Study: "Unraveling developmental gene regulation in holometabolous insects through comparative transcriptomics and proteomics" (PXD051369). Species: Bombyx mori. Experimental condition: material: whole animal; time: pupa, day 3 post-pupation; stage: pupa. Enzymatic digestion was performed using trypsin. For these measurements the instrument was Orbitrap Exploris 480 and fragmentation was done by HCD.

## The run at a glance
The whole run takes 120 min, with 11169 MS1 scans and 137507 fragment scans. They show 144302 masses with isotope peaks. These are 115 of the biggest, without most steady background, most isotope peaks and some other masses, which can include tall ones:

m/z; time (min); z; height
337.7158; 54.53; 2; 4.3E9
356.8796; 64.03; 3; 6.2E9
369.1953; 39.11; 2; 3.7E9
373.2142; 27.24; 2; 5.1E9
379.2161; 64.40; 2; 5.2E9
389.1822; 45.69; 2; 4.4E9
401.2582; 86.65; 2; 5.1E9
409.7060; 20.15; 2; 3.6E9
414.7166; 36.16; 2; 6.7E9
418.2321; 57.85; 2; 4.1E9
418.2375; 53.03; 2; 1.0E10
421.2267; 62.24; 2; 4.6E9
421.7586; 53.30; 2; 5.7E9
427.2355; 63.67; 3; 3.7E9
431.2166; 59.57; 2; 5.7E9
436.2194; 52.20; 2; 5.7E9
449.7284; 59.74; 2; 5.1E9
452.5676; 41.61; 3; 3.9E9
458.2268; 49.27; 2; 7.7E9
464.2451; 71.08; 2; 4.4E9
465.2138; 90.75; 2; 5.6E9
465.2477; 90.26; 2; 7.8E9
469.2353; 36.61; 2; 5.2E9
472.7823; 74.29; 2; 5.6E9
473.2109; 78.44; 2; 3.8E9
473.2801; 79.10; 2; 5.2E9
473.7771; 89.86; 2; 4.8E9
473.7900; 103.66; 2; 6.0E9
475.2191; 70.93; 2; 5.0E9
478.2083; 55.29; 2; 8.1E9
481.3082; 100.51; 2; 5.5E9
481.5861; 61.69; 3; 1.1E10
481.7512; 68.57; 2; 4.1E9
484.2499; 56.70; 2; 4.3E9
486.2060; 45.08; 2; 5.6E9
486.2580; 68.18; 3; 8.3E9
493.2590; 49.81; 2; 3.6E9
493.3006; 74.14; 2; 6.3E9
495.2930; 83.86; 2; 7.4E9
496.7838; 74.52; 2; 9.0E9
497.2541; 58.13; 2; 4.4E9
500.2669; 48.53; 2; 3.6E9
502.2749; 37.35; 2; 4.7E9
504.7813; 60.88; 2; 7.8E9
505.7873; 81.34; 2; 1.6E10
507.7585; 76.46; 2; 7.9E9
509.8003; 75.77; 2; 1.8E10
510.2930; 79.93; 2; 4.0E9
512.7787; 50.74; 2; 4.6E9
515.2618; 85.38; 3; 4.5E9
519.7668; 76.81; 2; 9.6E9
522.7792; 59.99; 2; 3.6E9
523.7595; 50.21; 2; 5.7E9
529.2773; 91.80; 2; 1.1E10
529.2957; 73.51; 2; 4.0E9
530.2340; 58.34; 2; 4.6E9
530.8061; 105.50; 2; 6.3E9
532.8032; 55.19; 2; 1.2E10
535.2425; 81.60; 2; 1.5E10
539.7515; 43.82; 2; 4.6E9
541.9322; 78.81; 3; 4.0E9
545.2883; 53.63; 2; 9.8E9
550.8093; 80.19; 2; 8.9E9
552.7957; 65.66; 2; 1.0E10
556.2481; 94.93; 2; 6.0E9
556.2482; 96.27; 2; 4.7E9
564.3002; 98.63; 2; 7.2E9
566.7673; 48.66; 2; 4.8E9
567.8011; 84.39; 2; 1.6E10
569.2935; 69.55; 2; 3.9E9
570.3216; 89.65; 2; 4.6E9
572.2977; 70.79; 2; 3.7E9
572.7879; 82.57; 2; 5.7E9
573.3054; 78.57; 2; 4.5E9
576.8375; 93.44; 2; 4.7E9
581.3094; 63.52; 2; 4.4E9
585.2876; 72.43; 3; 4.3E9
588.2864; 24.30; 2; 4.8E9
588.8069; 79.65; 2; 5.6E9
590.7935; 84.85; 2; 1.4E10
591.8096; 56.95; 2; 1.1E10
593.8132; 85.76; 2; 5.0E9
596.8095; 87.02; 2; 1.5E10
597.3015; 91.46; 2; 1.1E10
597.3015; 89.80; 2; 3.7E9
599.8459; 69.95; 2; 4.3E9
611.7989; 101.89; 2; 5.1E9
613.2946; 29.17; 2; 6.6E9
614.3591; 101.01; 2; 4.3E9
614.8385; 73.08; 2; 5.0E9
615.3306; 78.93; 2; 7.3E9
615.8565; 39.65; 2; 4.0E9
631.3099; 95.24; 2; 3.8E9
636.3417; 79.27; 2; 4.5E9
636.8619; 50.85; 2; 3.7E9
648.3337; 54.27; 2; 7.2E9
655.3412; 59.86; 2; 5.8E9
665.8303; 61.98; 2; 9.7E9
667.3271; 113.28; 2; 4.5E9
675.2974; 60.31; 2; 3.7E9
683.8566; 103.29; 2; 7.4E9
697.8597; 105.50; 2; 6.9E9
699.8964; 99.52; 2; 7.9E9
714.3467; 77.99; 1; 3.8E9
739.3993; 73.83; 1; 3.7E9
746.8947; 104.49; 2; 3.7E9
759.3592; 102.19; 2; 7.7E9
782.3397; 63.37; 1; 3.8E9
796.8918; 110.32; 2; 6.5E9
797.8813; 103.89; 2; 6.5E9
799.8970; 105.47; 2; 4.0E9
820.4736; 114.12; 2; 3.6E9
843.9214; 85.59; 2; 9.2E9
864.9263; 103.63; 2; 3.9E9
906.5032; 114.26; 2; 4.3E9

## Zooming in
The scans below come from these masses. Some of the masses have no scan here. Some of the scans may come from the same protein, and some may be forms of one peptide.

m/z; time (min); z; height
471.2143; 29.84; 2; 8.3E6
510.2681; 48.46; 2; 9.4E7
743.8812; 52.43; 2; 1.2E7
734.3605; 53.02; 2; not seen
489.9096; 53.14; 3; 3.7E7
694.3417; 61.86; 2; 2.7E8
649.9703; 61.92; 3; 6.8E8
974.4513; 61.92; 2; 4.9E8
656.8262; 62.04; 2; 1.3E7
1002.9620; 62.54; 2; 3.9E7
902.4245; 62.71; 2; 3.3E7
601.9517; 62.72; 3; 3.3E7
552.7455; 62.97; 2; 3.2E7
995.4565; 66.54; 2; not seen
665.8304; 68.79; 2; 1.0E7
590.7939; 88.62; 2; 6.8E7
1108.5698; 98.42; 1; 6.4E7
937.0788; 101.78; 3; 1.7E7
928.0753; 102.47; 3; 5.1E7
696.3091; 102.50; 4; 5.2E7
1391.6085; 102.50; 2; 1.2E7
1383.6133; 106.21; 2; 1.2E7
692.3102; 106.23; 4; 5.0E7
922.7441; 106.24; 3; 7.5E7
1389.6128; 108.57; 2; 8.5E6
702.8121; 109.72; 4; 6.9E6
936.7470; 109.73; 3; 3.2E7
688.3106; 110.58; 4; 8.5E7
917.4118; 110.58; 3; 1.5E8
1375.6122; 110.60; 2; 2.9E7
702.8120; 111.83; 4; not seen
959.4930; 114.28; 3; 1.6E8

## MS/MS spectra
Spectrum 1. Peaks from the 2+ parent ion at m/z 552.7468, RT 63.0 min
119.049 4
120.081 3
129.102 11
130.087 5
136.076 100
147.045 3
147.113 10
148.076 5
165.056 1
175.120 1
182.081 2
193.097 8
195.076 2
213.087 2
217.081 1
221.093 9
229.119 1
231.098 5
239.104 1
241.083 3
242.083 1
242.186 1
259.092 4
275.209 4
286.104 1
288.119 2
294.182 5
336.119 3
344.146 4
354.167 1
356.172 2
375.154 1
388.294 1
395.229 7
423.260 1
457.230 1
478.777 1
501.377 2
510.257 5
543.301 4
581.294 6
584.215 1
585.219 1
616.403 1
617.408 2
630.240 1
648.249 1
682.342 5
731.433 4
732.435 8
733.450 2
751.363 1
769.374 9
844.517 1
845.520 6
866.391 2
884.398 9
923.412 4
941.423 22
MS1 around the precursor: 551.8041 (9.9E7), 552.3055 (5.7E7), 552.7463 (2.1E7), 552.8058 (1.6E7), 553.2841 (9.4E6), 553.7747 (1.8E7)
Fragment matches: 120.081 imm. F | 129.102 y1-H2O | 130.087 y1-NH3 | 136.076 imm. Y | 147.113 y1 | 193.097 a2 | 217.081 int. DT | 221.093 b2 | 288.119 int. TAD | 294.182 y2 | 336.119 b3 | 375.154 int. DSTA | 395.229 y3 | 510.257 y4 | 581.294 y5 | 682.342 y6 | 751.363 y7-H2O | 769.374 y7 | 866.391 y8-H2O | 884.398 y8 | 923.412 y9-H2O | 941.423 y9
Assignment: YGDSTADTFK 0.99
From: Low molecular mass lipoprotein PBMHP-6 (P09334)

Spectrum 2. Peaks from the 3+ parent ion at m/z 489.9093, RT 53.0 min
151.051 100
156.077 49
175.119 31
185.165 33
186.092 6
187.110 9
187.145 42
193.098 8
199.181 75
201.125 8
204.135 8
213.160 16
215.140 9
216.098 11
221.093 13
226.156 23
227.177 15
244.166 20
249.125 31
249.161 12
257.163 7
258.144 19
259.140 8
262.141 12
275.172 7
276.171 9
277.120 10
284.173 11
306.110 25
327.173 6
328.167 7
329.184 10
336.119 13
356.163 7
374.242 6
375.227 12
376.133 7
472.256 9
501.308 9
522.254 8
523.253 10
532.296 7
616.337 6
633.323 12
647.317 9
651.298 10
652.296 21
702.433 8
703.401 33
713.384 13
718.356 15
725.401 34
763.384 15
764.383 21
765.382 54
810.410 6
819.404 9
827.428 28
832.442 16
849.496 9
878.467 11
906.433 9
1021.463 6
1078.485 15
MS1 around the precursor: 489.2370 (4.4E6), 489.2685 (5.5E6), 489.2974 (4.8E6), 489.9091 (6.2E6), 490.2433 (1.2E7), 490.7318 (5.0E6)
Fragment matches: 156.077 y1 | 199.181 a2 | 227.177 b2 | 284.173 y2 | 336.119 int. YGD | 647.317 y5 | 718.356 y6 | 819.404 y7 | 906.433 y8 | 1021.463 y9 | 1078.485 y10
Assignment: IIYGDSTADTFKH 0.99
From: Low molecular mass lipoprotein PBMHP-6 (P09334)

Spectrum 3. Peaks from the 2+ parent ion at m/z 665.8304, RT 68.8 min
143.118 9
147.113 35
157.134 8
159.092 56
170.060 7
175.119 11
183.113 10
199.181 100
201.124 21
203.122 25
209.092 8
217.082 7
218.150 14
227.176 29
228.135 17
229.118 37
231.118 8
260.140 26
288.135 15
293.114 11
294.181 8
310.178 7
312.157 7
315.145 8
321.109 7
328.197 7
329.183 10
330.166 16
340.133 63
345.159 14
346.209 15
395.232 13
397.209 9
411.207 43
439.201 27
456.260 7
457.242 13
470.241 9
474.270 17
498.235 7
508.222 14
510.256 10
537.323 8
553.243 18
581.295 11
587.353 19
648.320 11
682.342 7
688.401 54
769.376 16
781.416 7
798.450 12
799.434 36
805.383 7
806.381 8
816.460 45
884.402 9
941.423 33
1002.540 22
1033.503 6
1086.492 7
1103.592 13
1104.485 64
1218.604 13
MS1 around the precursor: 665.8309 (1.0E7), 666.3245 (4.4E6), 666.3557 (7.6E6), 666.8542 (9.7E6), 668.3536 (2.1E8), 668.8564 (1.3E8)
Relative to scan 2, the neutral mass is about 137.06 Da lighter. Recurring here: that scan's b2. Shifted by that mass: that scan's y2 to 147.113 (y1 here), y5 to 510.256 (y4 here), y6 to 581.295 (y5 here), y7 to 682.342 (y6 here), y8 to 769.376 (y7 here).
Fragment matches: 147.113 y1 | 199.181 a2 | 227.176 b2 | 294.181 y2 | 395.232 y3 | 510.256 y4 | 581.295 y5 | 682.342 y6 | 769.376 y7 | 884.402 y8 | 941.423 y9 | 1104.485 y10
Assignment: IIYGDSTADTFK 0.99
From: Low molecular mass lipoprotein PBMHP-6 (P09334)
Likely co-fragmented peptide: LDTWQTLQQAK, charge 2, m/z 666.35; its peaks: 218.150 y2 | 229.118 b2 | 330.166 b3 | 346.209 y3 | 474.270 y4 | 587.353 y5 | 688.401 y6 | 816.460 y7 | 1002.540 y8 | 1103.592 y9

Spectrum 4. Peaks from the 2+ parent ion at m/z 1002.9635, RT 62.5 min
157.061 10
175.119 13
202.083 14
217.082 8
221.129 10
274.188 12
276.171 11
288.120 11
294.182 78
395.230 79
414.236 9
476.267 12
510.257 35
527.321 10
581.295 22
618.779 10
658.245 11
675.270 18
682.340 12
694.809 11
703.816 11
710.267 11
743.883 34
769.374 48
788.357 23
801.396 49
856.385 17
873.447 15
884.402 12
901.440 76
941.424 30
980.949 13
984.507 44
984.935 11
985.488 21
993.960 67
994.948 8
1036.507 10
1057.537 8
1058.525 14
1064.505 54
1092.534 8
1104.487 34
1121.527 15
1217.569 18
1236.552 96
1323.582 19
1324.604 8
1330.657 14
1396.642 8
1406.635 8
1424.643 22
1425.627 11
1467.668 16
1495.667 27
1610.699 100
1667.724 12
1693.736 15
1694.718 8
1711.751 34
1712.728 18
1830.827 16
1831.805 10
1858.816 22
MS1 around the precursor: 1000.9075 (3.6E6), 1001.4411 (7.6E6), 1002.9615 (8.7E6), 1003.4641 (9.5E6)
Relative to scan 3, the neutral mass is about 674.27 Da heavier. The peaks in common include scan 3's y3, y4, y5, y6, y7, y8, y9 and y10. Shifted by that mass: scan 3's b2 to 901.440 (b8 here).
Fragment matches: 202.083 b2 | 217.082 int. DT | 276.171 y2-H2O | 288.120 int. TAD | 294.182 y2 | 395.230 y3 | 510.257 y4 | 581.295 y5 | 618.779 b11^2+ | 658.245 b6-NH3 | 675.270 b6 | 682.340 y6 | 703.816 b13-H2O^2+ | 743.883 y13^2+ | 769.374 y7 | 788.357 b7 | 801.396 y14^2+ | 873.447 a8 | 884.402 y8 | 901.440 b8 | 941.424 y9 | 993.960 prec-H2O^2+ | 1036.507 a9 | 1064.505 b9 | 1104.487 y10 | 1121.527 b10 | 1217.569 y11 | 1236.552 b11 | 1323.582 b12 | 1330.657 y12 | 1396.642 a13 | 1406.635 b13-H2O | 1424.643 b13 | 1467.668 a14 | 1495.667 b14 | 1610.699 b15 | 1693.736 b16-H2O | 1694.718 b16-NH3 | 1711.751 b16 | 1830.827 a17 | 1858.816 b17
Assignment: [+57.0215]-GSSDDRIIYGDSTADTFK 0.60
From: Low molecular mass lipoprotein PBMHP-6 (P09334), if the peptide is right

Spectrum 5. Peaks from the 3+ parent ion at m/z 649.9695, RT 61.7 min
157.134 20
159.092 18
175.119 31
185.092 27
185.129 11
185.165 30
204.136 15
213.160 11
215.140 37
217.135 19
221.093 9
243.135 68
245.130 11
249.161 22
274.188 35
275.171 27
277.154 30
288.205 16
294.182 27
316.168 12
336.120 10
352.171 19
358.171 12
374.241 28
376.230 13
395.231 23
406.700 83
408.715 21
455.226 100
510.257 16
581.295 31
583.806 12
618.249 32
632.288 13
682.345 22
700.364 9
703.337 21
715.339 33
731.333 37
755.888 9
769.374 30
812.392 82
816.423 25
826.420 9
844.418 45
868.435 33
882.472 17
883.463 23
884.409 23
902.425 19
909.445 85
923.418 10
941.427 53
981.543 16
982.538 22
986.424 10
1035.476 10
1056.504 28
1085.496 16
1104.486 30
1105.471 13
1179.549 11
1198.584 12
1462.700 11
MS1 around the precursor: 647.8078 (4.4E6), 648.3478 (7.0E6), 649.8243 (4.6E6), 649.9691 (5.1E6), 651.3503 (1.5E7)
Compared with scan 3, this peptide measures about 617.24 Da heavier. The peaks in common include that scan's y3, y4, y5, y6, y7, y8, y9 and y10. Moved by the same mass: that scan's b2 to 844.418 (b8 here).
Fragment matches: 277.154 y2-NH3 | 294.182 y2 | 336.120 int. YGD | 395.231 y3 | 510.257 y4 | 581.295 y5 | 618.249 b6 | 682.345 y6 | 703.337 a7 | 731.333 b7 | 769.374 y7 | 816.423 a8 | 844.418 b8 | 884.409 y8 | 902.425 y16^2+ | 923.418 y9-H2O | 941.427 y9 | 1104.486 y10
Assignment: GSSDDRIIYGDSTADTFK 0.99
From: Low molecular mass lipoprotein PBMHP-6 (P09334)

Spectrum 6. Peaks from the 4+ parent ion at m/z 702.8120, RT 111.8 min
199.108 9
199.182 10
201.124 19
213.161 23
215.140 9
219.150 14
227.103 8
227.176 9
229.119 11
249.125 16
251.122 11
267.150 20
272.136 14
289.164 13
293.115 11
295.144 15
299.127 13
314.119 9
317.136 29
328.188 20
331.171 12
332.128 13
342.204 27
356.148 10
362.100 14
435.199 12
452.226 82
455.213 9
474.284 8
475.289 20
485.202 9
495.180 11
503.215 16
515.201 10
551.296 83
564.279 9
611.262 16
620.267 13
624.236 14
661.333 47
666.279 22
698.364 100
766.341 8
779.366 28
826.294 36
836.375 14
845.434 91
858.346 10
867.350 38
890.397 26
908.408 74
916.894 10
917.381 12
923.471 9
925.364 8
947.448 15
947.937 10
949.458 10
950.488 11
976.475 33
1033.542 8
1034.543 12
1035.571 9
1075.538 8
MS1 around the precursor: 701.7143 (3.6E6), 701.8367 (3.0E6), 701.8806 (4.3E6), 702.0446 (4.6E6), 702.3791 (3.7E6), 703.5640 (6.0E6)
Fragment matches: 199.108 int. EP-CO | 227.103 int. EP | 267.150 int. FF-CO | 272.136 y2-NH3 | 289.164 y2 | 293.115 int. YE | 295.144 int. FF | 299.127 b2-H2O | 314.119 int. PSM[+15.9949]-H2O | 317.136 b2 | 332.128 int. PSM[+15.9949] | 435.199 y3-NH3 | 452.226 y3 | 485.202 b3-H2O | 503.215 b3 | 551.296 y4 | 611.262 b9-H2O^2+ | 620.267 b9^2+ | 624.236 int. PSM[+15.9949]YE | 666.279 b4 | 698.364 y5 | 779.366 b5 | 845.434 y6 | 858.346 b13-H2O^2+ | 867.350 b13^2+ | 890.397 b6-H2O | 908.408 b6 | 916.894 b14^2+ | 976.475 y7 | 1075.538 y8
Assignment: [+42.0106]-HHWYLEPSM[+15.9949]YESDVMFFVYNR 0.85
From: Low molecular mass lipoprotein PBMHP-6 (P09334)

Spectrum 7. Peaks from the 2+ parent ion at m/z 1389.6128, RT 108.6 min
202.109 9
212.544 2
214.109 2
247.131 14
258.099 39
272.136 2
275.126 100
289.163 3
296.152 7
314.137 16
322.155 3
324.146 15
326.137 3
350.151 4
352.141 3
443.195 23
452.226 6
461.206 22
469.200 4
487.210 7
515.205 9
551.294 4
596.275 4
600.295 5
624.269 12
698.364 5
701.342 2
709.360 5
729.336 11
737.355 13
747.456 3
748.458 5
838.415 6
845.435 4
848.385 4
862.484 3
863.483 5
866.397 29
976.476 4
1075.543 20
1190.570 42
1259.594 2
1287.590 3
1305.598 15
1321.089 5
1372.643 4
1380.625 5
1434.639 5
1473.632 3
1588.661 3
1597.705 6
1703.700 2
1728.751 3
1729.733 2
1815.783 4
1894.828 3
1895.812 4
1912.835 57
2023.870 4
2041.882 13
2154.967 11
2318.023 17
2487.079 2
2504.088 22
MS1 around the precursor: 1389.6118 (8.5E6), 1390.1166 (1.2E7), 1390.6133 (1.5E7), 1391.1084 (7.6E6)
Compared with scan 6, the neutral mass is about 30.01 Da lighter. Recurring here: that scan's y2, y3, y4, y5, y6, y7 and y8.
Fragment matches: 247.131 a2 | 272.136 y2-NH3 | 275.126 b2 | 289.163 y2 | 296.152 int. HW-CO | 314.137 int. EPS | 322.155 int. WY-CO | 324.146 int. HW | 350.151 int. WY | 443.195 b3-H2O | 452.226 y3 | 461.206 b3 | 487.210 int. HWY | 551.294 y4 | 596.275 a4 | 600.295 int. HWYL | 624.269 b4 | 698.364 y5 | 709.360 a5 | 737.355 b5 | 845.435 y6 | 848.385 b6-H2O | 866.397 b6 | 976.476 y7 | 1075.543 y8 | 1190.570 y9 | 1287.590 y10-H2O | 1305.598 y10 | 1321.089 y20^2+ | 1434.639 y11 | 1473.632 b11 | 1588.661 b12 | 1597.705 y12 | 1703.700 b13 | 1728.751 y13 | 1815.783 y14 | 1894.828 y15-H2O | 1895.812 y15-NH3 | 1912.835 y15 | 2023.870 y16-H2O | 2041.882 y16 | 2154.967 y17 | 2318.023 y18 | 2487.079 y19-NH3 | 2504.088 y19
Assignment: HHWYLEPSMYES[+27.9949]DVMFFVYNR 0.90
From: Low molecular mass lipoprotein PBMHP-6 (P09334)

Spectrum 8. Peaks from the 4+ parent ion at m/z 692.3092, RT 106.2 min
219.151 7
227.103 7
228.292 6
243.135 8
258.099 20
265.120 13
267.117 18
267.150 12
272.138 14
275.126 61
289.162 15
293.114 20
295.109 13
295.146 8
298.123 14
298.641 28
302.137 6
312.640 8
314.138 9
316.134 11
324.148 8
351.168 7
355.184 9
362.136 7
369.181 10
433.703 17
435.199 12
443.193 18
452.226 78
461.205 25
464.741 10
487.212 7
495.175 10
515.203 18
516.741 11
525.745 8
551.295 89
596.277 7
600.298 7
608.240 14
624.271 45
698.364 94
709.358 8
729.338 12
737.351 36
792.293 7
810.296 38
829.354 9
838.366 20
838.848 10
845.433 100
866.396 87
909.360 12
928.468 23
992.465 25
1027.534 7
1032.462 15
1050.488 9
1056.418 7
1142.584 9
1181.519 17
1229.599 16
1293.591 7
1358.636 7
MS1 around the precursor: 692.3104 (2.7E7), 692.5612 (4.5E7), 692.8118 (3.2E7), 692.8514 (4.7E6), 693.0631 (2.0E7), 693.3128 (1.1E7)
Against scan 6, the neutral mass is about 42.01 Da lighter. Shared peaks include scan 6's y2, y3, y4, y5 and y6. Moved by the same mass: scan 6's b2 to 275.126, b3 to 461.205, b4 to 624.271, b5 to 737.351, b6 to 866.396.
Fragment matches: 227.103 int. EP | 243.135 int. LE | 265.120 int. YE-CO | 267.117 int. MY-CO | 267.150 int. FF-CO | 272.138 y2-NH3 | 275.126 b2 | 289.162 y2 | 293.114 int. YE | 295.109 int. MY | 295.146 int. FF | 298.123 int. PSM-H2O | 302.137 int. SDV | 312.640 b4^2+ | 314.138 int. EPS | 316.134 int. PSM | 324.148 int. HW | 362.136 int. DVM[+15.9949] | 369.181 b5^2+ | 433.703 b6^2+ | 435.199 y3-NH3 | 443.193 b3-H2O | 452.226 y3 | 461.205 b3 | 487.212 int. HWY | 495.175 int. YESD | 516.741 b8-H2O^2+ | 525.745 b8^2+ | 551.295 y4 | 596.277 a4 | 600.298 int. HWYL | 608.240 int. PSMYE | 624.271 b4 | 698.364 y5 | 709.358 a5 | 737.351 b5 | 845.433 y6 | 866.396 b6 | 928.468 y7-CH4SO | 992.465 y7 | 1027.534 y8-CH4SO | 1032.462 b8-H2O | 1050.488 b8 | 1181.519 b9 | 1229.599 y10-CH4SO | 1293.591 y10 | 1358.636 y11-CH4SO
Assignment: HHWYLEPSMYESDVM[+15.9949]FFVYNR 0.99
From: Low molecular mass lipoprotein PBMHP-6 (P09334)

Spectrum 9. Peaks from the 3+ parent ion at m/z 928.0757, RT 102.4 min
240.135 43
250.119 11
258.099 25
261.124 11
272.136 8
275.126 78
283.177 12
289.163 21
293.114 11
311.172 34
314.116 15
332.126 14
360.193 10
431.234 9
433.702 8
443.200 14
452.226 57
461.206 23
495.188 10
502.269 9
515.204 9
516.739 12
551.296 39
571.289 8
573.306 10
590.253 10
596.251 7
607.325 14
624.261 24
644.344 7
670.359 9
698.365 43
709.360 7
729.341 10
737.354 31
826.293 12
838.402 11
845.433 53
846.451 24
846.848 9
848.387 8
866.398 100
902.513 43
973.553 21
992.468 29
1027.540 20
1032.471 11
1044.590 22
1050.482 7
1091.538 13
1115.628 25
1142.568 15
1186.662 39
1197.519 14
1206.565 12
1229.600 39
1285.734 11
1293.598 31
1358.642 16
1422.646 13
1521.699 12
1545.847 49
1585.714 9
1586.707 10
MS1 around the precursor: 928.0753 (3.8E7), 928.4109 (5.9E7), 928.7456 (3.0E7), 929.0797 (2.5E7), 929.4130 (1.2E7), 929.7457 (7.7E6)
Relative to scan 8, the neutral mass is about 16.00 Da heavier. Shared peaks include that scan's b8, y2, y3, y4, y5, y6, y7 and y10. Shifted by that mass: scan 8's b9 to 1197.519.
Fragment matches: 272.136 y2-NH3 | 275.126 b2 | 289.163 y2 | 293.114 int. YE | 314.116 int. PSM[+15.9949]-H2O | 332.126 int. PSM[+15.9949] | 433.702 b6^2+ | 443.200 b3-H2O | 452.226 y3 | 461.206 b3 | 516.739 b8-H2O^2+ | 551.296 y4 | 590.253 b9-H2O^2+ | 698.365 y5 | 709.360 a5 | 737.354 b5 | 838.402 a6 | 845.433 y6 | 848.387 b6-H2O | 866.398 b6 | 992.468 y7 | 1027.540 y8-CH4SO | 1032.471 b8-H2O | 1050.482 b8 | 1091.538 y8 | 1142.568 y9-CH4SO | 1197.519 b9 | 1206.565 y9 | 1229.600 y10-CH4SO | 1293.598 y10 | 1358.642 y11-CH4SO | 1422.646 y11 | 1521.699 y12-CH4SO | 1585.714 y12 | 1586.707 y12 M+1
Assignment: HHWYLEPSM[+15.9949]YESDVM[+15.9949]FFVYNR 0.99
From: Low molecular mass lipoprotein PBMHP-6 (P09334)

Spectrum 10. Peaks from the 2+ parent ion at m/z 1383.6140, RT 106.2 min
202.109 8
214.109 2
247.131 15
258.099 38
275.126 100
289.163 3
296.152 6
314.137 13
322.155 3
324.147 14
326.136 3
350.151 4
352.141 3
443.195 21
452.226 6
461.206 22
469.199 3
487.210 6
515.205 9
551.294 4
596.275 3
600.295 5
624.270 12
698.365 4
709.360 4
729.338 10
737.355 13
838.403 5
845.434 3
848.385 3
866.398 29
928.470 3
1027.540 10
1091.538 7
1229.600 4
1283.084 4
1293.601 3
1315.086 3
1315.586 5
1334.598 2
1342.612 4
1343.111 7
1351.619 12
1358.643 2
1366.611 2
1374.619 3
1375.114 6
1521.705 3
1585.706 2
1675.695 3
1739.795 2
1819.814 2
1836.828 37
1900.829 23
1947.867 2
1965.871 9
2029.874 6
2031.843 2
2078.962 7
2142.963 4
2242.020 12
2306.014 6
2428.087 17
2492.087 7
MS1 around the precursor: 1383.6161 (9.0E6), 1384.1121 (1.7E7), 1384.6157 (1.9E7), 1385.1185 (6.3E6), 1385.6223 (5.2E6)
Same neutral mass as scan 8, in a different charge state and at about the same time. The peaks in common include that scan's b5, b6, y2, y3, y4, y5, y6 and y10.
Fragment matches: 247.131 a2 | 275.126 b2 | 289.163 y2 | 296.152 int. HW-CO | 314.137 int. EPS | 322.155 int. WY-CO | 324.147 int. HW | 350.151 int. WY | 443.195 b3-H2O | 452.226 y3 | 461.206 b3 | 487.210 int. HWY | 551.294 y4 | 596.275 a4 | 600.295 int. HWYL | 624.270 b4 | 698.365 y5 | 709.360 a5 | 737.355 b5 | 838.403 a6 | 845.434 y6 | 848.385 b6-H2O | 866.398 b6 | 928.470 y7-CH4SO | 1027.540 y8-CH4SO | 1091.538 y8 | 1229.600 y10-CH4SO | 1283.084 y20-CH4SO^2+ | 1293.601 y10 | 1315.086 y20^2+ | 1315.586 y20^2+ M+1 | 1351.619 prec-CH4SO^2+ | 1358.643 y11-CH4SO | 1374.619 prec-H2O^2+ | 1375.114 prec-H2O^2+ M+1 | 1521.705 y12-CH4SO | 1585.706 y12 | 1675.695 b13 | 1836.828 y15-CH4SO | 1900.829 y15 | 1965.871 y16-CH4SO | 2029.874 y16 | 2078.962 y17-CH4SO | 2142.963 y17 | 2242.020 y18-CH4SO | 2306.014 y18 | 2492.087 y19
Assignment: HHWYLEPSMYESDVM[+15.9949]FFVYNR 0.99
From: Low molecular mass lipoprotein PBMHP-6 (P09334)

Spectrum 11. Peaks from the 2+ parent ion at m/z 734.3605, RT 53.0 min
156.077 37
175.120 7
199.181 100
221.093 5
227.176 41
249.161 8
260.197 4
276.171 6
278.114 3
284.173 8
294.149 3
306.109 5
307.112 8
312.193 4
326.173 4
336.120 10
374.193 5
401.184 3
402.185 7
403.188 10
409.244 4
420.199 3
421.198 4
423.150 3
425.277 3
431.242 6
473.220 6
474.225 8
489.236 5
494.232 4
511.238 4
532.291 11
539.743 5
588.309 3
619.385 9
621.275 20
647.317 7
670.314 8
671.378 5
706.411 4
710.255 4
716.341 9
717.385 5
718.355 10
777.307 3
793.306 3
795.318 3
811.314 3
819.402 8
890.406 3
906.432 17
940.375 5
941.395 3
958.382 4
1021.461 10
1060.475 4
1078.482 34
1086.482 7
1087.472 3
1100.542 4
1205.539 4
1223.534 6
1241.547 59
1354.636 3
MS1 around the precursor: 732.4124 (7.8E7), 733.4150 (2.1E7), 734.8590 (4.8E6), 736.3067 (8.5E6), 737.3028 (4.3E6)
The same neutral mass as scan 2, in a different charge state and at about the same time. Shared peaks include that scan's y1, y2, y5, y6, y7, y8, y9 and y10.
Fragment matches: 156.077 y1 | 199.181 a2 | 221.093 int. YG | 227.176 b2 | 276.171 int. FK | 284.173 y2 | 336.120 int. YGD | 423.150 int. YGDS | 431.242 y3 | 511.238 y9^2+ | 532.291 y4 | 539.743 y10^2+ | 621.275 y11^2+ | 647.317 y5 | 718.355 y6 | 819.402 y7 | 906.432 y8 | 1021.461 y9 | 1060.475 y10-H2O | 1078.482 y10 | 1223.534 y11-H2O | 1241.547 y11 | 1354.636 y12
Assignment: IIYGDSTADTFKH 0.99
From: Low molecular mass lipoprotein PBMHP-6 (P09334)

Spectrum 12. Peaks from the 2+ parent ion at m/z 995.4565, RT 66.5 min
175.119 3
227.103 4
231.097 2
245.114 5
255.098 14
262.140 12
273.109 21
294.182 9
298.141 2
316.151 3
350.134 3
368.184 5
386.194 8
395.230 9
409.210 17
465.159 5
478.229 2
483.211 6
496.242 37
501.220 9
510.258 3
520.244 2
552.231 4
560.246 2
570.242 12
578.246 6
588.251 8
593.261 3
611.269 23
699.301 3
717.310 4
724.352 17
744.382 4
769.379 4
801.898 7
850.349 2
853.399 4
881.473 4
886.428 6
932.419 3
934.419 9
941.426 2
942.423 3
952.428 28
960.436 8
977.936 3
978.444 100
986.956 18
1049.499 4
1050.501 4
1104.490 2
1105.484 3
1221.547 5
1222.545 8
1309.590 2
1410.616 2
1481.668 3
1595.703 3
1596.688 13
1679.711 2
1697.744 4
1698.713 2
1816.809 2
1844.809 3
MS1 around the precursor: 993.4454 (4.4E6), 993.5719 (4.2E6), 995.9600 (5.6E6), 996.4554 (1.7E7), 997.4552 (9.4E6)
Fragment matches: 294.182 y2 | 395.230 y3 | 510.258 y4 | 611.269 b11^2+ | 769.379 y7 | 886.428 b8 | 941.426 y9 | 986.956 prec-NH3^2+ | 1049.499 b9 | 1050.501 b9 M+1 | 1104.490 y10 | 1221.547 b11 | 1595.703 b15 | 1679.711 b16-NH3
Assignment: [+42.0106]-GSSDDRIIYGDSTADTFK 0.35
From: Low molecular mass lipoprotein PBMHP-6 (P09334), if the peptide is right

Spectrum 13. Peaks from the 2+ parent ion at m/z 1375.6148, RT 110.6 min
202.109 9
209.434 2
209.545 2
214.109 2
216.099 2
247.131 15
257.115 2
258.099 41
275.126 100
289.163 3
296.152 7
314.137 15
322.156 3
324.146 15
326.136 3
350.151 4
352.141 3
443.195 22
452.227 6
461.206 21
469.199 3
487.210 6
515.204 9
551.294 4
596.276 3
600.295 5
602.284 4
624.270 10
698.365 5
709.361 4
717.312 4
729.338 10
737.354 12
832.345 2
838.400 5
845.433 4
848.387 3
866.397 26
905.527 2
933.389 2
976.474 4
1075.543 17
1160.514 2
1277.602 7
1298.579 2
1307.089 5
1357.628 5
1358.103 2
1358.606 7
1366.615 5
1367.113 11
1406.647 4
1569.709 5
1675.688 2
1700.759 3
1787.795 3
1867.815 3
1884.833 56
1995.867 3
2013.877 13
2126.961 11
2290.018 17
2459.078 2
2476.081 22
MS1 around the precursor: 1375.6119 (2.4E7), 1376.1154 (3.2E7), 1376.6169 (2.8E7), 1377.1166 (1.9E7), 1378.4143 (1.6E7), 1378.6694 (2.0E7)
Relative to scan 8, this peptide measures about 15.99 Da lighter. Shared peaks include that scan's b4, b5, b6, y2, y3, y4, y5 and y6. Shifted by that mass: scan 8's y7 to 976.474, y10 to 1277.602.
Fragment matches: 247.131 a2 | 257.115 b2-H2O | 275.126 b2 | 289.163 y2 | 296.152 int. HW-CO | 314.137 int. EPS | 322.156 int. WY-CO | 324.146 int. HW | 350.151 int. WY | 443.195 b3-H2O | 452.227 y3 | 461.206 b3 | 487.210 int. HWY | 551.294 y4 | 596.276 a4 | 600.295 int. HWYL | 624.270 b4 | 698.365 y5 | 709.361 a5 | 737.354 b5 | 838.400 a6 | 845.433 y6 | 848.387 b6-H2O | 866.397 b6 | 976.474 y7 | 1075.543 y8 | 1277.602 y10 | 1298.579 y20-NH3^2+ | 1307.089 y20^2+ | 1366.615 prec-H2O^2+ | 1367.113 prec-NH3^2+ | 1406.647 y11 | 1569.709 y12 | 1675.688 b13 | 1700.759 y13 | 1787.795 y14 | 1867.815 y15-NH3 | 1884.833 y15 | 1995.867 y16-H2O | 2013.877 y16 | 2126.961 y17 | 2290.018 y18 | 2459.078 y19-NH3
Assignment: HHWYLEPSMYESDVMFFVYNR 0.99
From: Low molecular mass lipoprotein PBMHP-6 (P09334)

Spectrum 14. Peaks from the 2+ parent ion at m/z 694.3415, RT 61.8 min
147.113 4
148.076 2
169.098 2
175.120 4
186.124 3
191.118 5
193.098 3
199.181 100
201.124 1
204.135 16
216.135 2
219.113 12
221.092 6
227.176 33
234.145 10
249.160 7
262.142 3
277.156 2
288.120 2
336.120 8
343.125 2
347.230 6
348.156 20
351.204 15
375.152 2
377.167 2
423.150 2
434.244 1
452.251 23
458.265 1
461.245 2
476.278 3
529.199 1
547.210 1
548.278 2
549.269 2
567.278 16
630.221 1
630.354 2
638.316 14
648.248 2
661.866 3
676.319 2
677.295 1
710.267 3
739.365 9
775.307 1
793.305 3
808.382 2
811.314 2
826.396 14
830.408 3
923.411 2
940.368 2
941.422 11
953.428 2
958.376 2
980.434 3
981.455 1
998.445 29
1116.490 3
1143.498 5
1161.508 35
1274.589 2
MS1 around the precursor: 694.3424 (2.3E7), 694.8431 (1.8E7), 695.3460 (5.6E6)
Fragment matches: no ion series assigned
Assignment: unidentified

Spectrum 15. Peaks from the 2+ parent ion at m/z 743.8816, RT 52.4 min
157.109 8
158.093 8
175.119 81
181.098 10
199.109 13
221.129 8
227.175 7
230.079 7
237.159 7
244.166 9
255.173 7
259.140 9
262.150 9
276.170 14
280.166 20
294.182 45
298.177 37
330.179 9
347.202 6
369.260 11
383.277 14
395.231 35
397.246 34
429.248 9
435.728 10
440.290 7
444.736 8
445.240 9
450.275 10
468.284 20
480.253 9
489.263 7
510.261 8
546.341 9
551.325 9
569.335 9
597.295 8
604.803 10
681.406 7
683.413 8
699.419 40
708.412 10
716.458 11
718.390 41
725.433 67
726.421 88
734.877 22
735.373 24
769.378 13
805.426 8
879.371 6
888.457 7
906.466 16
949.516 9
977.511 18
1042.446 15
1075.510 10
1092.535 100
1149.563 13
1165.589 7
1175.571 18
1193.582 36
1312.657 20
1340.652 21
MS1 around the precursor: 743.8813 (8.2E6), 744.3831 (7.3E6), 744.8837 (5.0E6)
Relative to scan 3, the neutral mass is about 156.10 Da heavier. The peaks in common include scan 3's y2, y3, y4 and y7. Moved by the same mass: that scan's b2 to 383.277 (b3 here).
Fragment matches: 227.175 int. II | 276.170 y2-H2O | 294.182 y2 | 383.277 b3 | 395.231 y3 | 444.736 b8-H2O^2+ | 480.253 b9-H2O^2+ | 489.263 b9^2+ | 510.261 y4 | 546.341 b4 | 597.295 b11^2+ | 718.390 b6 | 734.877 prec-H2O^2+ | 735.373 prec-NH3^2+ | 769.378 y7 | 805.426 b7 | 888.457 b8-H2O | 906.466 b8 | 949.516 a9 | 977.511 b9 | 1075.510 b10-NH3 | 1092.535 b10 | 1165.589 a11 | 1175.571 b11-H2O | 1193.582 b11 | 1312.657 y12-H2O | 1340.652 b12
Assignment: RIIYGDSTADTFK 0.99
From: Low molecular mass lipoprotein PBMHP-6 (P09334)

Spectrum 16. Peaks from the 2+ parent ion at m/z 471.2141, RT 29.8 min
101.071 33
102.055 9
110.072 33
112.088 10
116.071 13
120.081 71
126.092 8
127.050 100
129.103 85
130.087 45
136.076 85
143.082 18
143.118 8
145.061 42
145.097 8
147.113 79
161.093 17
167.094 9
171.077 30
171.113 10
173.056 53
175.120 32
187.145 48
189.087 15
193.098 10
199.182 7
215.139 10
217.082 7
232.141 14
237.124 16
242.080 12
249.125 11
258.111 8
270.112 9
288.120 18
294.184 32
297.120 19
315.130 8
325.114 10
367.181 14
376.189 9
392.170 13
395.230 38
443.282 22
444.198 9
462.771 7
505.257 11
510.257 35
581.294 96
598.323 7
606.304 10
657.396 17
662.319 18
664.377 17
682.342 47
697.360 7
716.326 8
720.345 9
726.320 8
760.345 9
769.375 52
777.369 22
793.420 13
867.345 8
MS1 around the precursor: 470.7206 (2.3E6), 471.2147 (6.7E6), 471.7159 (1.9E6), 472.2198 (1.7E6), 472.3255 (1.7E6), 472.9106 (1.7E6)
Compared with scan 1, this peptide measures about 163.07 Da lighter. Shared peaks include scan 1's y1, y2, y3, y4, y5, y6 and y7. Moved by the same mass: scan 1's b3 to 173.056 (b2 here).
Fragment matches: 120.081 imm. F | 129.103 y1-H2O | 130.087 y1-NH3 | 145.061 a2 | 147.113 y1 | 173.056 b2 | 242.080 b3-H2O | 270.112 int. TAD-H2O | 288.120 int. TAD | 294.184 y2 | 376.189 y7-H2O^2+ | 395.230 y3 | 510.257 y4 | 581.294 y5 | 682.342 y6 | 769.375 y7
Assignment: GDSTADTFK 0.99
From: Low molecular mass lipoprotein PBMHP-6 (P09334)

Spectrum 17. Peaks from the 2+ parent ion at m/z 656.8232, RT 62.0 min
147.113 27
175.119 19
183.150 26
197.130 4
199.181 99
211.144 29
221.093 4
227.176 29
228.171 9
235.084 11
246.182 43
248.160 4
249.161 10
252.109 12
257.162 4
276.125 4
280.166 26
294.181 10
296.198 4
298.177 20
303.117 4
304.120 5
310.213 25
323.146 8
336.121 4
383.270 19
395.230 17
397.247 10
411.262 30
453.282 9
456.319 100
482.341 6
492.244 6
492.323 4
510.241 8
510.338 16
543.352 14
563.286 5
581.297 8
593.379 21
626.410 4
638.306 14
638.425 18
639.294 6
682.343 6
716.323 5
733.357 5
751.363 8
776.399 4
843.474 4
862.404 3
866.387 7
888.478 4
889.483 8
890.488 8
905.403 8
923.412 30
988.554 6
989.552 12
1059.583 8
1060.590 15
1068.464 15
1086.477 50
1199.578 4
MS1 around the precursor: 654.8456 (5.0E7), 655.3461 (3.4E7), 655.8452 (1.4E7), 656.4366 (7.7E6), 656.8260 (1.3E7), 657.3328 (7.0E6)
Fragment matches: no ion series assigned
Assignment: unassigned

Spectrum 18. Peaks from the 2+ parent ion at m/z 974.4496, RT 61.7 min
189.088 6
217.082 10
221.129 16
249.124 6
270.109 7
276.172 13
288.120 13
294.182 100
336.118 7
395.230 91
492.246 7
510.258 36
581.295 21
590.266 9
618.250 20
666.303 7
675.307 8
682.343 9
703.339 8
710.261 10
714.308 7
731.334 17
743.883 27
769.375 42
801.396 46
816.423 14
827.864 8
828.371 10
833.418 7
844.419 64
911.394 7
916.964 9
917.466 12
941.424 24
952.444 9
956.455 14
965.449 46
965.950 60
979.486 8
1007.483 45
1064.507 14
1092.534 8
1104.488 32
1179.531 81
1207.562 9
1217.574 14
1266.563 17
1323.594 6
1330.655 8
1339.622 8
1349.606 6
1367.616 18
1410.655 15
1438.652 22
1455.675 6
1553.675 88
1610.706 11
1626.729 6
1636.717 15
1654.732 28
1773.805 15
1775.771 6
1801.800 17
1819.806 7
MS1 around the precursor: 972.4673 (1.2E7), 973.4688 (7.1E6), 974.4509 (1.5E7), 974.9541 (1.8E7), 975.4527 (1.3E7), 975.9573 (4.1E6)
Same neutral mass as scan 5, in a different charge state and at about the same time. Shared peaks include that scan's y2, y3, y4, y5, y6, y7, y9 and y10.
Fragment matches: 189.088 int. ST | 217.082 int. DT | 221.129 int. TF-CO | 249.124 int. TF | 270.109 int. TAD-H2O | 276.172 y2-H2O | 288.120 int. TAD | 294.182 y2 | 336.118 int. YGD | 395.230 y3 | 492.246 y4-H2O | 510.258 y4 | 581.295 y5 | 590.266 b11^2+ | 618.250 b6 | 675.307 b13-H2O^2+ | 682.343 y6 | 703.339 a7 | 714.308 b7-NH3 | 731.334 b7 | 743.883 y13^2+ | 769.375 y7 | 801.396 y14^2+ | 816.423 a8 | 827.864 b16^2+ | 828.371 b16^2+ M+1 | 844.419 b8 | 941.424 y9 | 965.449 prec-H2O^2+ | 965.950 prec-H2O^2+ M+1 | 979.486 a9 | 1007.483 b9 | 1064.507 b10 | 1104.488 y10 | 1179.531 b11 | 1217.574 y11 | 1266.563 b12 | 1330.655 y12 | 1339.622 a13 | 1349.606 b13-H2O | 1367.616 b13 | 1410.655 a14 | 1438.652 b14 | 1553.675 b15 | 1626.729 a16 | 1636.717 b16-H2O | 1654.732 b16 | 1773.805 a17 | 1801.800 b17
Assignment: GSSDDRIIYGDSTADTFK 0.99
From: Low molecular mass lipoprotein PBMHP-6 (P09334)

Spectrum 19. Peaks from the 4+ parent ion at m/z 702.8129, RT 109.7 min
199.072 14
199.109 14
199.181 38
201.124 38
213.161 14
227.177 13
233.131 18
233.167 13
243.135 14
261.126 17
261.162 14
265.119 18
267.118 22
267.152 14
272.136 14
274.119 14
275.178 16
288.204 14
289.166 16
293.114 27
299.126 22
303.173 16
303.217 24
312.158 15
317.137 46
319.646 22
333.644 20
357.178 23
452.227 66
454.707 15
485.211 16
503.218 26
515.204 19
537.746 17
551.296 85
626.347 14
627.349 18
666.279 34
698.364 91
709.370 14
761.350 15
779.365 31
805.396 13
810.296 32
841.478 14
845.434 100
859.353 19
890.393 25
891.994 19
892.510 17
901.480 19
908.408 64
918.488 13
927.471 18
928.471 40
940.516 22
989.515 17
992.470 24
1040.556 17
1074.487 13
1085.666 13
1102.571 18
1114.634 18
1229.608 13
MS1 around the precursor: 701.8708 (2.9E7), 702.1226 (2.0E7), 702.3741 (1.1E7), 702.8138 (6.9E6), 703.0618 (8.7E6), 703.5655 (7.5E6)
Same precursor as scan 6, but 2 min earlier. A modification may sit on another residue here, which would move the fragments between the two sites. The peaks in common include that scan's b4, b5, b6, y2, y3, y4, y5 and y6.
Fragment matches: 243.135 int. LE | 265.119 int. YE-CO | 272.136 y2-NH3 | 289.166 y2 | 293.114 int. YE | 299.126 b2-H2O | 317.137 b2 | 333.644 b4^2+ | 452.227 y3 | 454.707 b6^2+ | 485.211 b3-H2O | 503.218 b3 | 537.746 b8-H2O^2+ | 551.296 y4 | 666.279 b4 | 698.364 y5 | 761.350 b5-H2O | 779.365 b5 | 845.434 y6 | 859.353 b13^2+ | 890.393 b6-H2O | 908.408 b6 | 928.471 y7-CH4SO | 992.470 y7 | 1074.487 b8-H2O
Assignment: [+42.0106]-HHWYLEPSMYESDVM[+15.9949]FFVYNR 0.85
From: Low molecular mass lipoprotein PBMHP-6 (P09334)

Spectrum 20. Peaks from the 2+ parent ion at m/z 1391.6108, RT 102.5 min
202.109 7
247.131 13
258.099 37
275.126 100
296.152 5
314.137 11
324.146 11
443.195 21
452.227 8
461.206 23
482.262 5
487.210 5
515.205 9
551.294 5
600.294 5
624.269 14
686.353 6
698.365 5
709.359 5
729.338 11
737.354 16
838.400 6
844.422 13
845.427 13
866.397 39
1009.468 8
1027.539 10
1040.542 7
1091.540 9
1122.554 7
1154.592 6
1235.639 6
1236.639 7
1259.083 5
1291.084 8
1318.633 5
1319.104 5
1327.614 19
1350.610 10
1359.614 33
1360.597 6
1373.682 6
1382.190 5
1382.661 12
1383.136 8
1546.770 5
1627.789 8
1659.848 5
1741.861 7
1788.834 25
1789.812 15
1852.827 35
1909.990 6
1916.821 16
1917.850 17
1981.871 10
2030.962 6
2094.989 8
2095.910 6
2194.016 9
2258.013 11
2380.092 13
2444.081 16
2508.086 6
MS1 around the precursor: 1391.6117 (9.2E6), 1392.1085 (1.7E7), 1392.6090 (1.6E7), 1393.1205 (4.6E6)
The same neutral mass as scan 9, at another charge and at about the same time. Recurring here: that scan's b3, b5, b6, y3, y4, y5, y6 and y8.
Fragment matches: 247.131 a2 | 275.126 b2 | 314.137 int. EPS | 443.195 b3-H2O | 452.227 y3 | 461.206 b3 | 487.210 int. HWY | 551.294 y4 | 600.294 int. HWYL | 624.269 b4 | 698.365 y5 | 709.359 a5 | 737.354 b5 | 838.400 a6 | 845.427 y6 | 866.397 b6 | 1027.539 y8-CH4SO | 1091.540 y8 | 1359.614 prec-CH4SO^2+ | 1852.827 y15-CH4SO | 1916.821 y15 | 1981.871 y16-CH4SO | 2258.013 y18-CH4SO | 2444.081 y19-CH4SO | 2508.086 y19
Assignment: HHWYLEPSM[+15.9949]YESDVM[+15.9949]FFVYNR 0.99
From: Low molecular mass lipoprotein PBMHP-6 (P09334)

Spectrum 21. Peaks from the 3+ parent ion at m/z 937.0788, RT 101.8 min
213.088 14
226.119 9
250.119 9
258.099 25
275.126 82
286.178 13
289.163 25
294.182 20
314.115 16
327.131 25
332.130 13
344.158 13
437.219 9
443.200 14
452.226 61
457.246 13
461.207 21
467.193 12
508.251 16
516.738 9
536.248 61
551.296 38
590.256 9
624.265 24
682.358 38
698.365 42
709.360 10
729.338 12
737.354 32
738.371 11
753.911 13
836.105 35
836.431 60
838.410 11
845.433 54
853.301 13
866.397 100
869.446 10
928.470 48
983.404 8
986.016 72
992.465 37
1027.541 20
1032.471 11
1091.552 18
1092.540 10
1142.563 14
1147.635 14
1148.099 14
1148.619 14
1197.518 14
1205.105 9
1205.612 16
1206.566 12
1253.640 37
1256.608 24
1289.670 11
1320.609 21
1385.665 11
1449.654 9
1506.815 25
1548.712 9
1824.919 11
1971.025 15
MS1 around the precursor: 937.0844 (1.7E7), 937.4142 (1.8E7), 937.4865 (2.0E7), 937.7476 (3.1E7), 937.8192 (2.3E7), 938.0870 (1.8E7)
Fragment matches: no ion series assigned
Assignment: unknown

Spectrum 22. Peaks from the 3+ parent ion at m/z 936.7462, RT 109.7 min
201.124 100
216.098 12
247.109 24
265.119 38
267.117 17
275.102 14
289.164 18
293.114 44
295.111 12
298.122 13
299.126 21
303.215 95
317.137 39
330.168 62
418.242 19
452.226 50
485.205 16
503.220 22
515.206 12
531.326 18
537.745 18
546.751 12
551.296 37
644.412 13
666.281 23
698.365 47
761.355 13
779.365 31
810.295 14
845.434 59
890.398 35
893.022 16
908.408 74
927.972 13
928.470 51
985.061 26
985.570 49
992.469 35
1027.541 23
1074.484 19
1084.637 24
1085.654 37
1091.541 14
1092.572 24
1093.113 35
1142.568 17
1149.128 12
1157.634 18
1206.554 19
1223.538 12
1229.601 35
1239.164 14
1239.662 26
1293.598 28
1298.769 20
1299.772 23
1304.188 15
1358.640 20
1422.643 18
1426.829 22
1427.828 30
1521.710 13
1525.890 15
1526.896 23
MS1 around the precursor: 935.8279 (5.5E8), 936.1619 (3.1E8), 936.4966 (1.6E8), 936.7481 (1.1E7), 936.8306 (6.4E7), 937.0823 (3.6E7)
The same neutral mass as scan 6, at another charge, but 2 min earlier. A modification may sit on another residue here, which would move the fragments between the two sites. Recurring here: that scan's b4, b5, b6, y2, y3, y4, y5 and y6.
Fragment matches: 289.164 y2 | 299.126 b2-H2O | 317.137 b2 | 452.226 y3 | 485.205 b3-H2O | 503.220 b3 | 537.745 b8-H2O^2+ | 546.751 b8^2+ | 551.296 y4 | 666.281 b4 | 698.365 y5 | 761.355 b5-H2O | 779.365 b5 | 845.434 y6 | 890.398 b6-H2O | 908.408 b6 | 928.470 y7-CH4SO | 992.469 y7 | 1027.541 y8-CH4SO | 1074.484 b8-H2O | 1091.541 y8 | 1142.568 y9-CH4SO | 1223.538 b9 | 1229.601 y10-CH4SO | 1293.598 y10 | 1358.640 y11-CH4SO | 1422.643 y11 | 1521.710 y12-CH4SO
Assignment: [+42.0106]-HHWYLEPSMYESDVM[+15.9949]FFVYNR 0.80
From: Low molecular mass lipoprotein PBMHP-6 (P09334), if the peptide is right

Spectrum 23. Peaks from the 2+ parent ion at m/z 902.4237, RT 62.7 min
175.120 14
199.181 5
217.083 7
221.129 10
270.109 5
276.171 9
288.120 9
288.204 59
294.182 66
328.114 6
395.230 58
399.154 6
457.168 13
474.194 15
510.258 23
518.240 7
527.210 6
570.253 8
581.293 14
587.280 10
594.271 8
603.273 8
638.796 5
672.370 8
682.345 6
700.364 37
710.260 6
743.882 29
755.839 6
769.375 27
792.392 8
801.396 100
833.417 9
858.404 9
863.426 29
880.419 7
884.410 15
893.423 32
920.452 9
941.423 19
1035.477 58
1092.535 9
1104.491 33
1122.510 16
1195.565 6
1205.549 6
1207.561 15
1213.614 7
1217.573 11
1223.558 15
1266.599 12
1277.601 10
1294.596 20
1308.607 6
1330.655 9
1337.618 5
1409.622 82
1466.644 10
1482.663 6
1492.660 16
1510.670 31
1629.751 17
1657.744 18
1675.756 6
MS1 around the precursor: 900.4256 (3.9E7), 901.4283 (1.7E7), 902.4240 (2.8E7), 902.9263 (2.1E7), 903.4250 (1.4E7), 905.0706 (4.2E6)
Relative to scan 18, the neutral mass is about 144.05 Da lighter. Shared peaks include scan 18's y6, y7, y9, y10, y11, y12, y13^2+ and y14^2+. Moved by the same mass: that scan's b6 to 474.194 (b4 here), b7 to 587.280 (b5 here), b8 to 700.364 (b6 here), b9 to 863.426 (b7 here), b10 to 920.452 (b8 here).
Fragment matches: 217.083 int. DT | 270.109 int. TAD-H2O | 276.171 y2-H2O | 288.120 int. TAD | 294.182 y2 | 395.230 y3 | 457.168 b4-NH3 | 474.194 b4 | 510.258 y4 | 518.240 b9^2+ | 570.253 b5-NH3 | 581.293 y5 | 587.280 b5 | 603.273 b11-H2O^2+ | 638.796 b12-H2O^2+ | 672.370 a6 | 682.345 y6 | 700.364 b6 | 743.882 y13^2+ | 755.839 b14^2+ | 769.375 y7 | 792.392 y14-H2O^2+ | 801.396 y14^2+ | 863.426 b7 | 884.410 y8 | 893.423 prec-H2O^2+ | 920.452 b8 | 941.423 y9 | 1035.477 b9 | 1104.491 y10 | 1122.510 b10 | 1195.565 a11 | 1205.549 b11-H2O | 1217.573 y11 | 1223.558 b11 | 1266.599 a12 | 1294.596 b12 | 1330.655 y12 | 1409.622 b13 | 1492.660 b14-H2O | 1510.670 b14 | 1629.751 a15 | 1657.744 b15
Assignment: SDDRIIYGDSTADTFK 0.99
From: Low molecular mass lipoprotein PBMHP-6 (P09334)

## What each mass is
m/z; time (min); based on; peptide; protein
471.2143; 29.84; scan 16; GDSTADTFK; Low molecular mass lipoprotein PBMHP-6 (P09334)
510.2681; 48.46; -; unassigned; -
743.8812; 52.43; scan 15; RIIYGDSTADTFK; Low molecular mass lipoprotein PBMHP-6 (P09334)
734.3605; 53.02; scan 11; IIYGDSTADTFKH; Low molecular mass lipoprotein PBMHP-6 (P09334)
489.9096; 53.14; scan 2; IIYGDSTADTFKH; Low molecular mass lipoprotein PBMHP-6 (P09334)
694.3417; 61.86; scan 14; unassigned; -
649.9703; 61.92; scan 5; GSSDDRIIYGDSTADTFK; Low molecular mass lipoprotein PBMHP-6 (P09334)
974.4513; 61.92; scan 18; GSSDDRIIYGDSTADTFK; Low molecular mass lipoprotein PBMHP-6 (P09334)
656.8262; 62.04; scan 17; unassigned; -
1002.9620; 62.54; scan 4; [+57.0215]-GSSDDRIIYGDSTADTFK (uncertain); Low molecular mass lipoprotein PBMHP-6 (P09334), if the peptide is right
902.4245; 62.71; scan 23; SDDRIIYGDSTADTFK; Low molecular mass lipoprotein PBMHP-6 (P09334)
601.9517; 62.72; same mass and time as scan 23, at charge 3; SDDRIIYGDSTADTFK; Low molecular mass lipoprotein PBMHP-6 (P09334)
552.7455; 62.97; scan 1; YGDSTADTFK; Low molecular mass lipoprotein PBMHP-6 (P09334)
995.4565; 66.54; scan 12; [+42.0106]-GSSDDRIIYGDSTADTFK (only a guess); Low molecular mass lipoprotein PBMHP-6 (P09334), if the peptide is right
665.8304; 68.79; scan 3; IIYGDSTADTFK; Low molecular mass lipoprotein PBMHP-6 (P09334)
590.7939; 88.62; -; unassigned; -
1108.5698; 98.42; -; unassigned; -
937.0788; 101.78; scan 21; unassigned; -
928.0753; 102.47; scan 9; HHWYLEPSM[+15.9949]YESDVM[+15.9949]FFVYNR; Low molecular mass lipoprotein PBMHP-6 (P09334)
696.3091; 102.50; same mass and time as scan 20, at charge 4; HHWYLEPSM[+15.9949]YESDVM[+15.9949]FFVYNR; Low molecular mass lipoprotein PBMHP-6 (P09334)
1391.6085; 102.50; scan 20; HHWYLEPSM[+15.9949]YESDVM[+15.9949]FFVYNR; Low molecular mass lipoprotein PBMHP-6 (P09334)
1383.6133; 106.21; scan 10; HHWYLEPSMYESDVM[+15.9949]FFVYNR; Low molecular mass lipoprotein PBMHP-6 (P09334)
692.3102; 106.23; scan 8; HHWYLEPSMYESDVM[+15.9949]FFVYNR; Low molecular mass lipoprotein PBMHP-6 (P09334)
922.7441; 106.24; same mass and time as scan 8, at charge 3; HHWYLEPSMYESDVM[+15.9949]FFVYNR; Low molecular mass lipoprotein PBMHP-6 (P09334)
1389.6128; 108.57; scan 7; HHWYLEPSMYES[+27.9949]DVMFFVYNR; Low molecular mass lipoprotein PBMHP-6 (P09334)
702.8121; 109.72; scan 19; [+42.0106]-HHWYLEPSMYESDVM[+15.9949]FFVYNR; Low molecular mass lipoprotein PBMHP-6 (P09334)
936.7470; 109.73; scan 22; [+42.0106]-HHWYLEPSMYESDVM[+15.9949]FFVYNR (uncertain); Low molecular mass lipoprotein PBMHP-6 (P09334), if the peptide is right
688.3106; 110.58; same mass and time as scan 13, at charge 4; HHWYLEPSMYESDVMFFVYNR; Low molecular mass lipoprotein PBMHP-6 (P09334)
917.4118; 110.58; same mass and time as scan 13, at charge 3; HHWYLEPSMYESDVMFFVYNR; Low molecular mass lipoprotein PBMHP-6 (P09334)
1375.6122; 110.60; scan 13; HHWYLEPSMYESDVMFFVYNR; Low molecular mass lipoprotein PBMHP-6 (P09334)
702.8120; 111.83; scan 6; [+42.0106]-HHWYLEPSM[+15.9949]YESDVMFFVYNR; Low molecular mass lipoprotein PBMHP-6 (P09334)
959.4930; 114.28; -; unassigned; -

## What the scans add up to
- Scans 1, 2, 3, 5, 6, 7, 8, 9, 10, 11, 13, 15, 16, 18, 19, 20 and 23: 8 peptides of Low molecular mass lipoprotein PBMHP-6 (P09334). These scans cover residues 177-215 of its 256 residues. Scans 4, 12 and 22 may belong here too.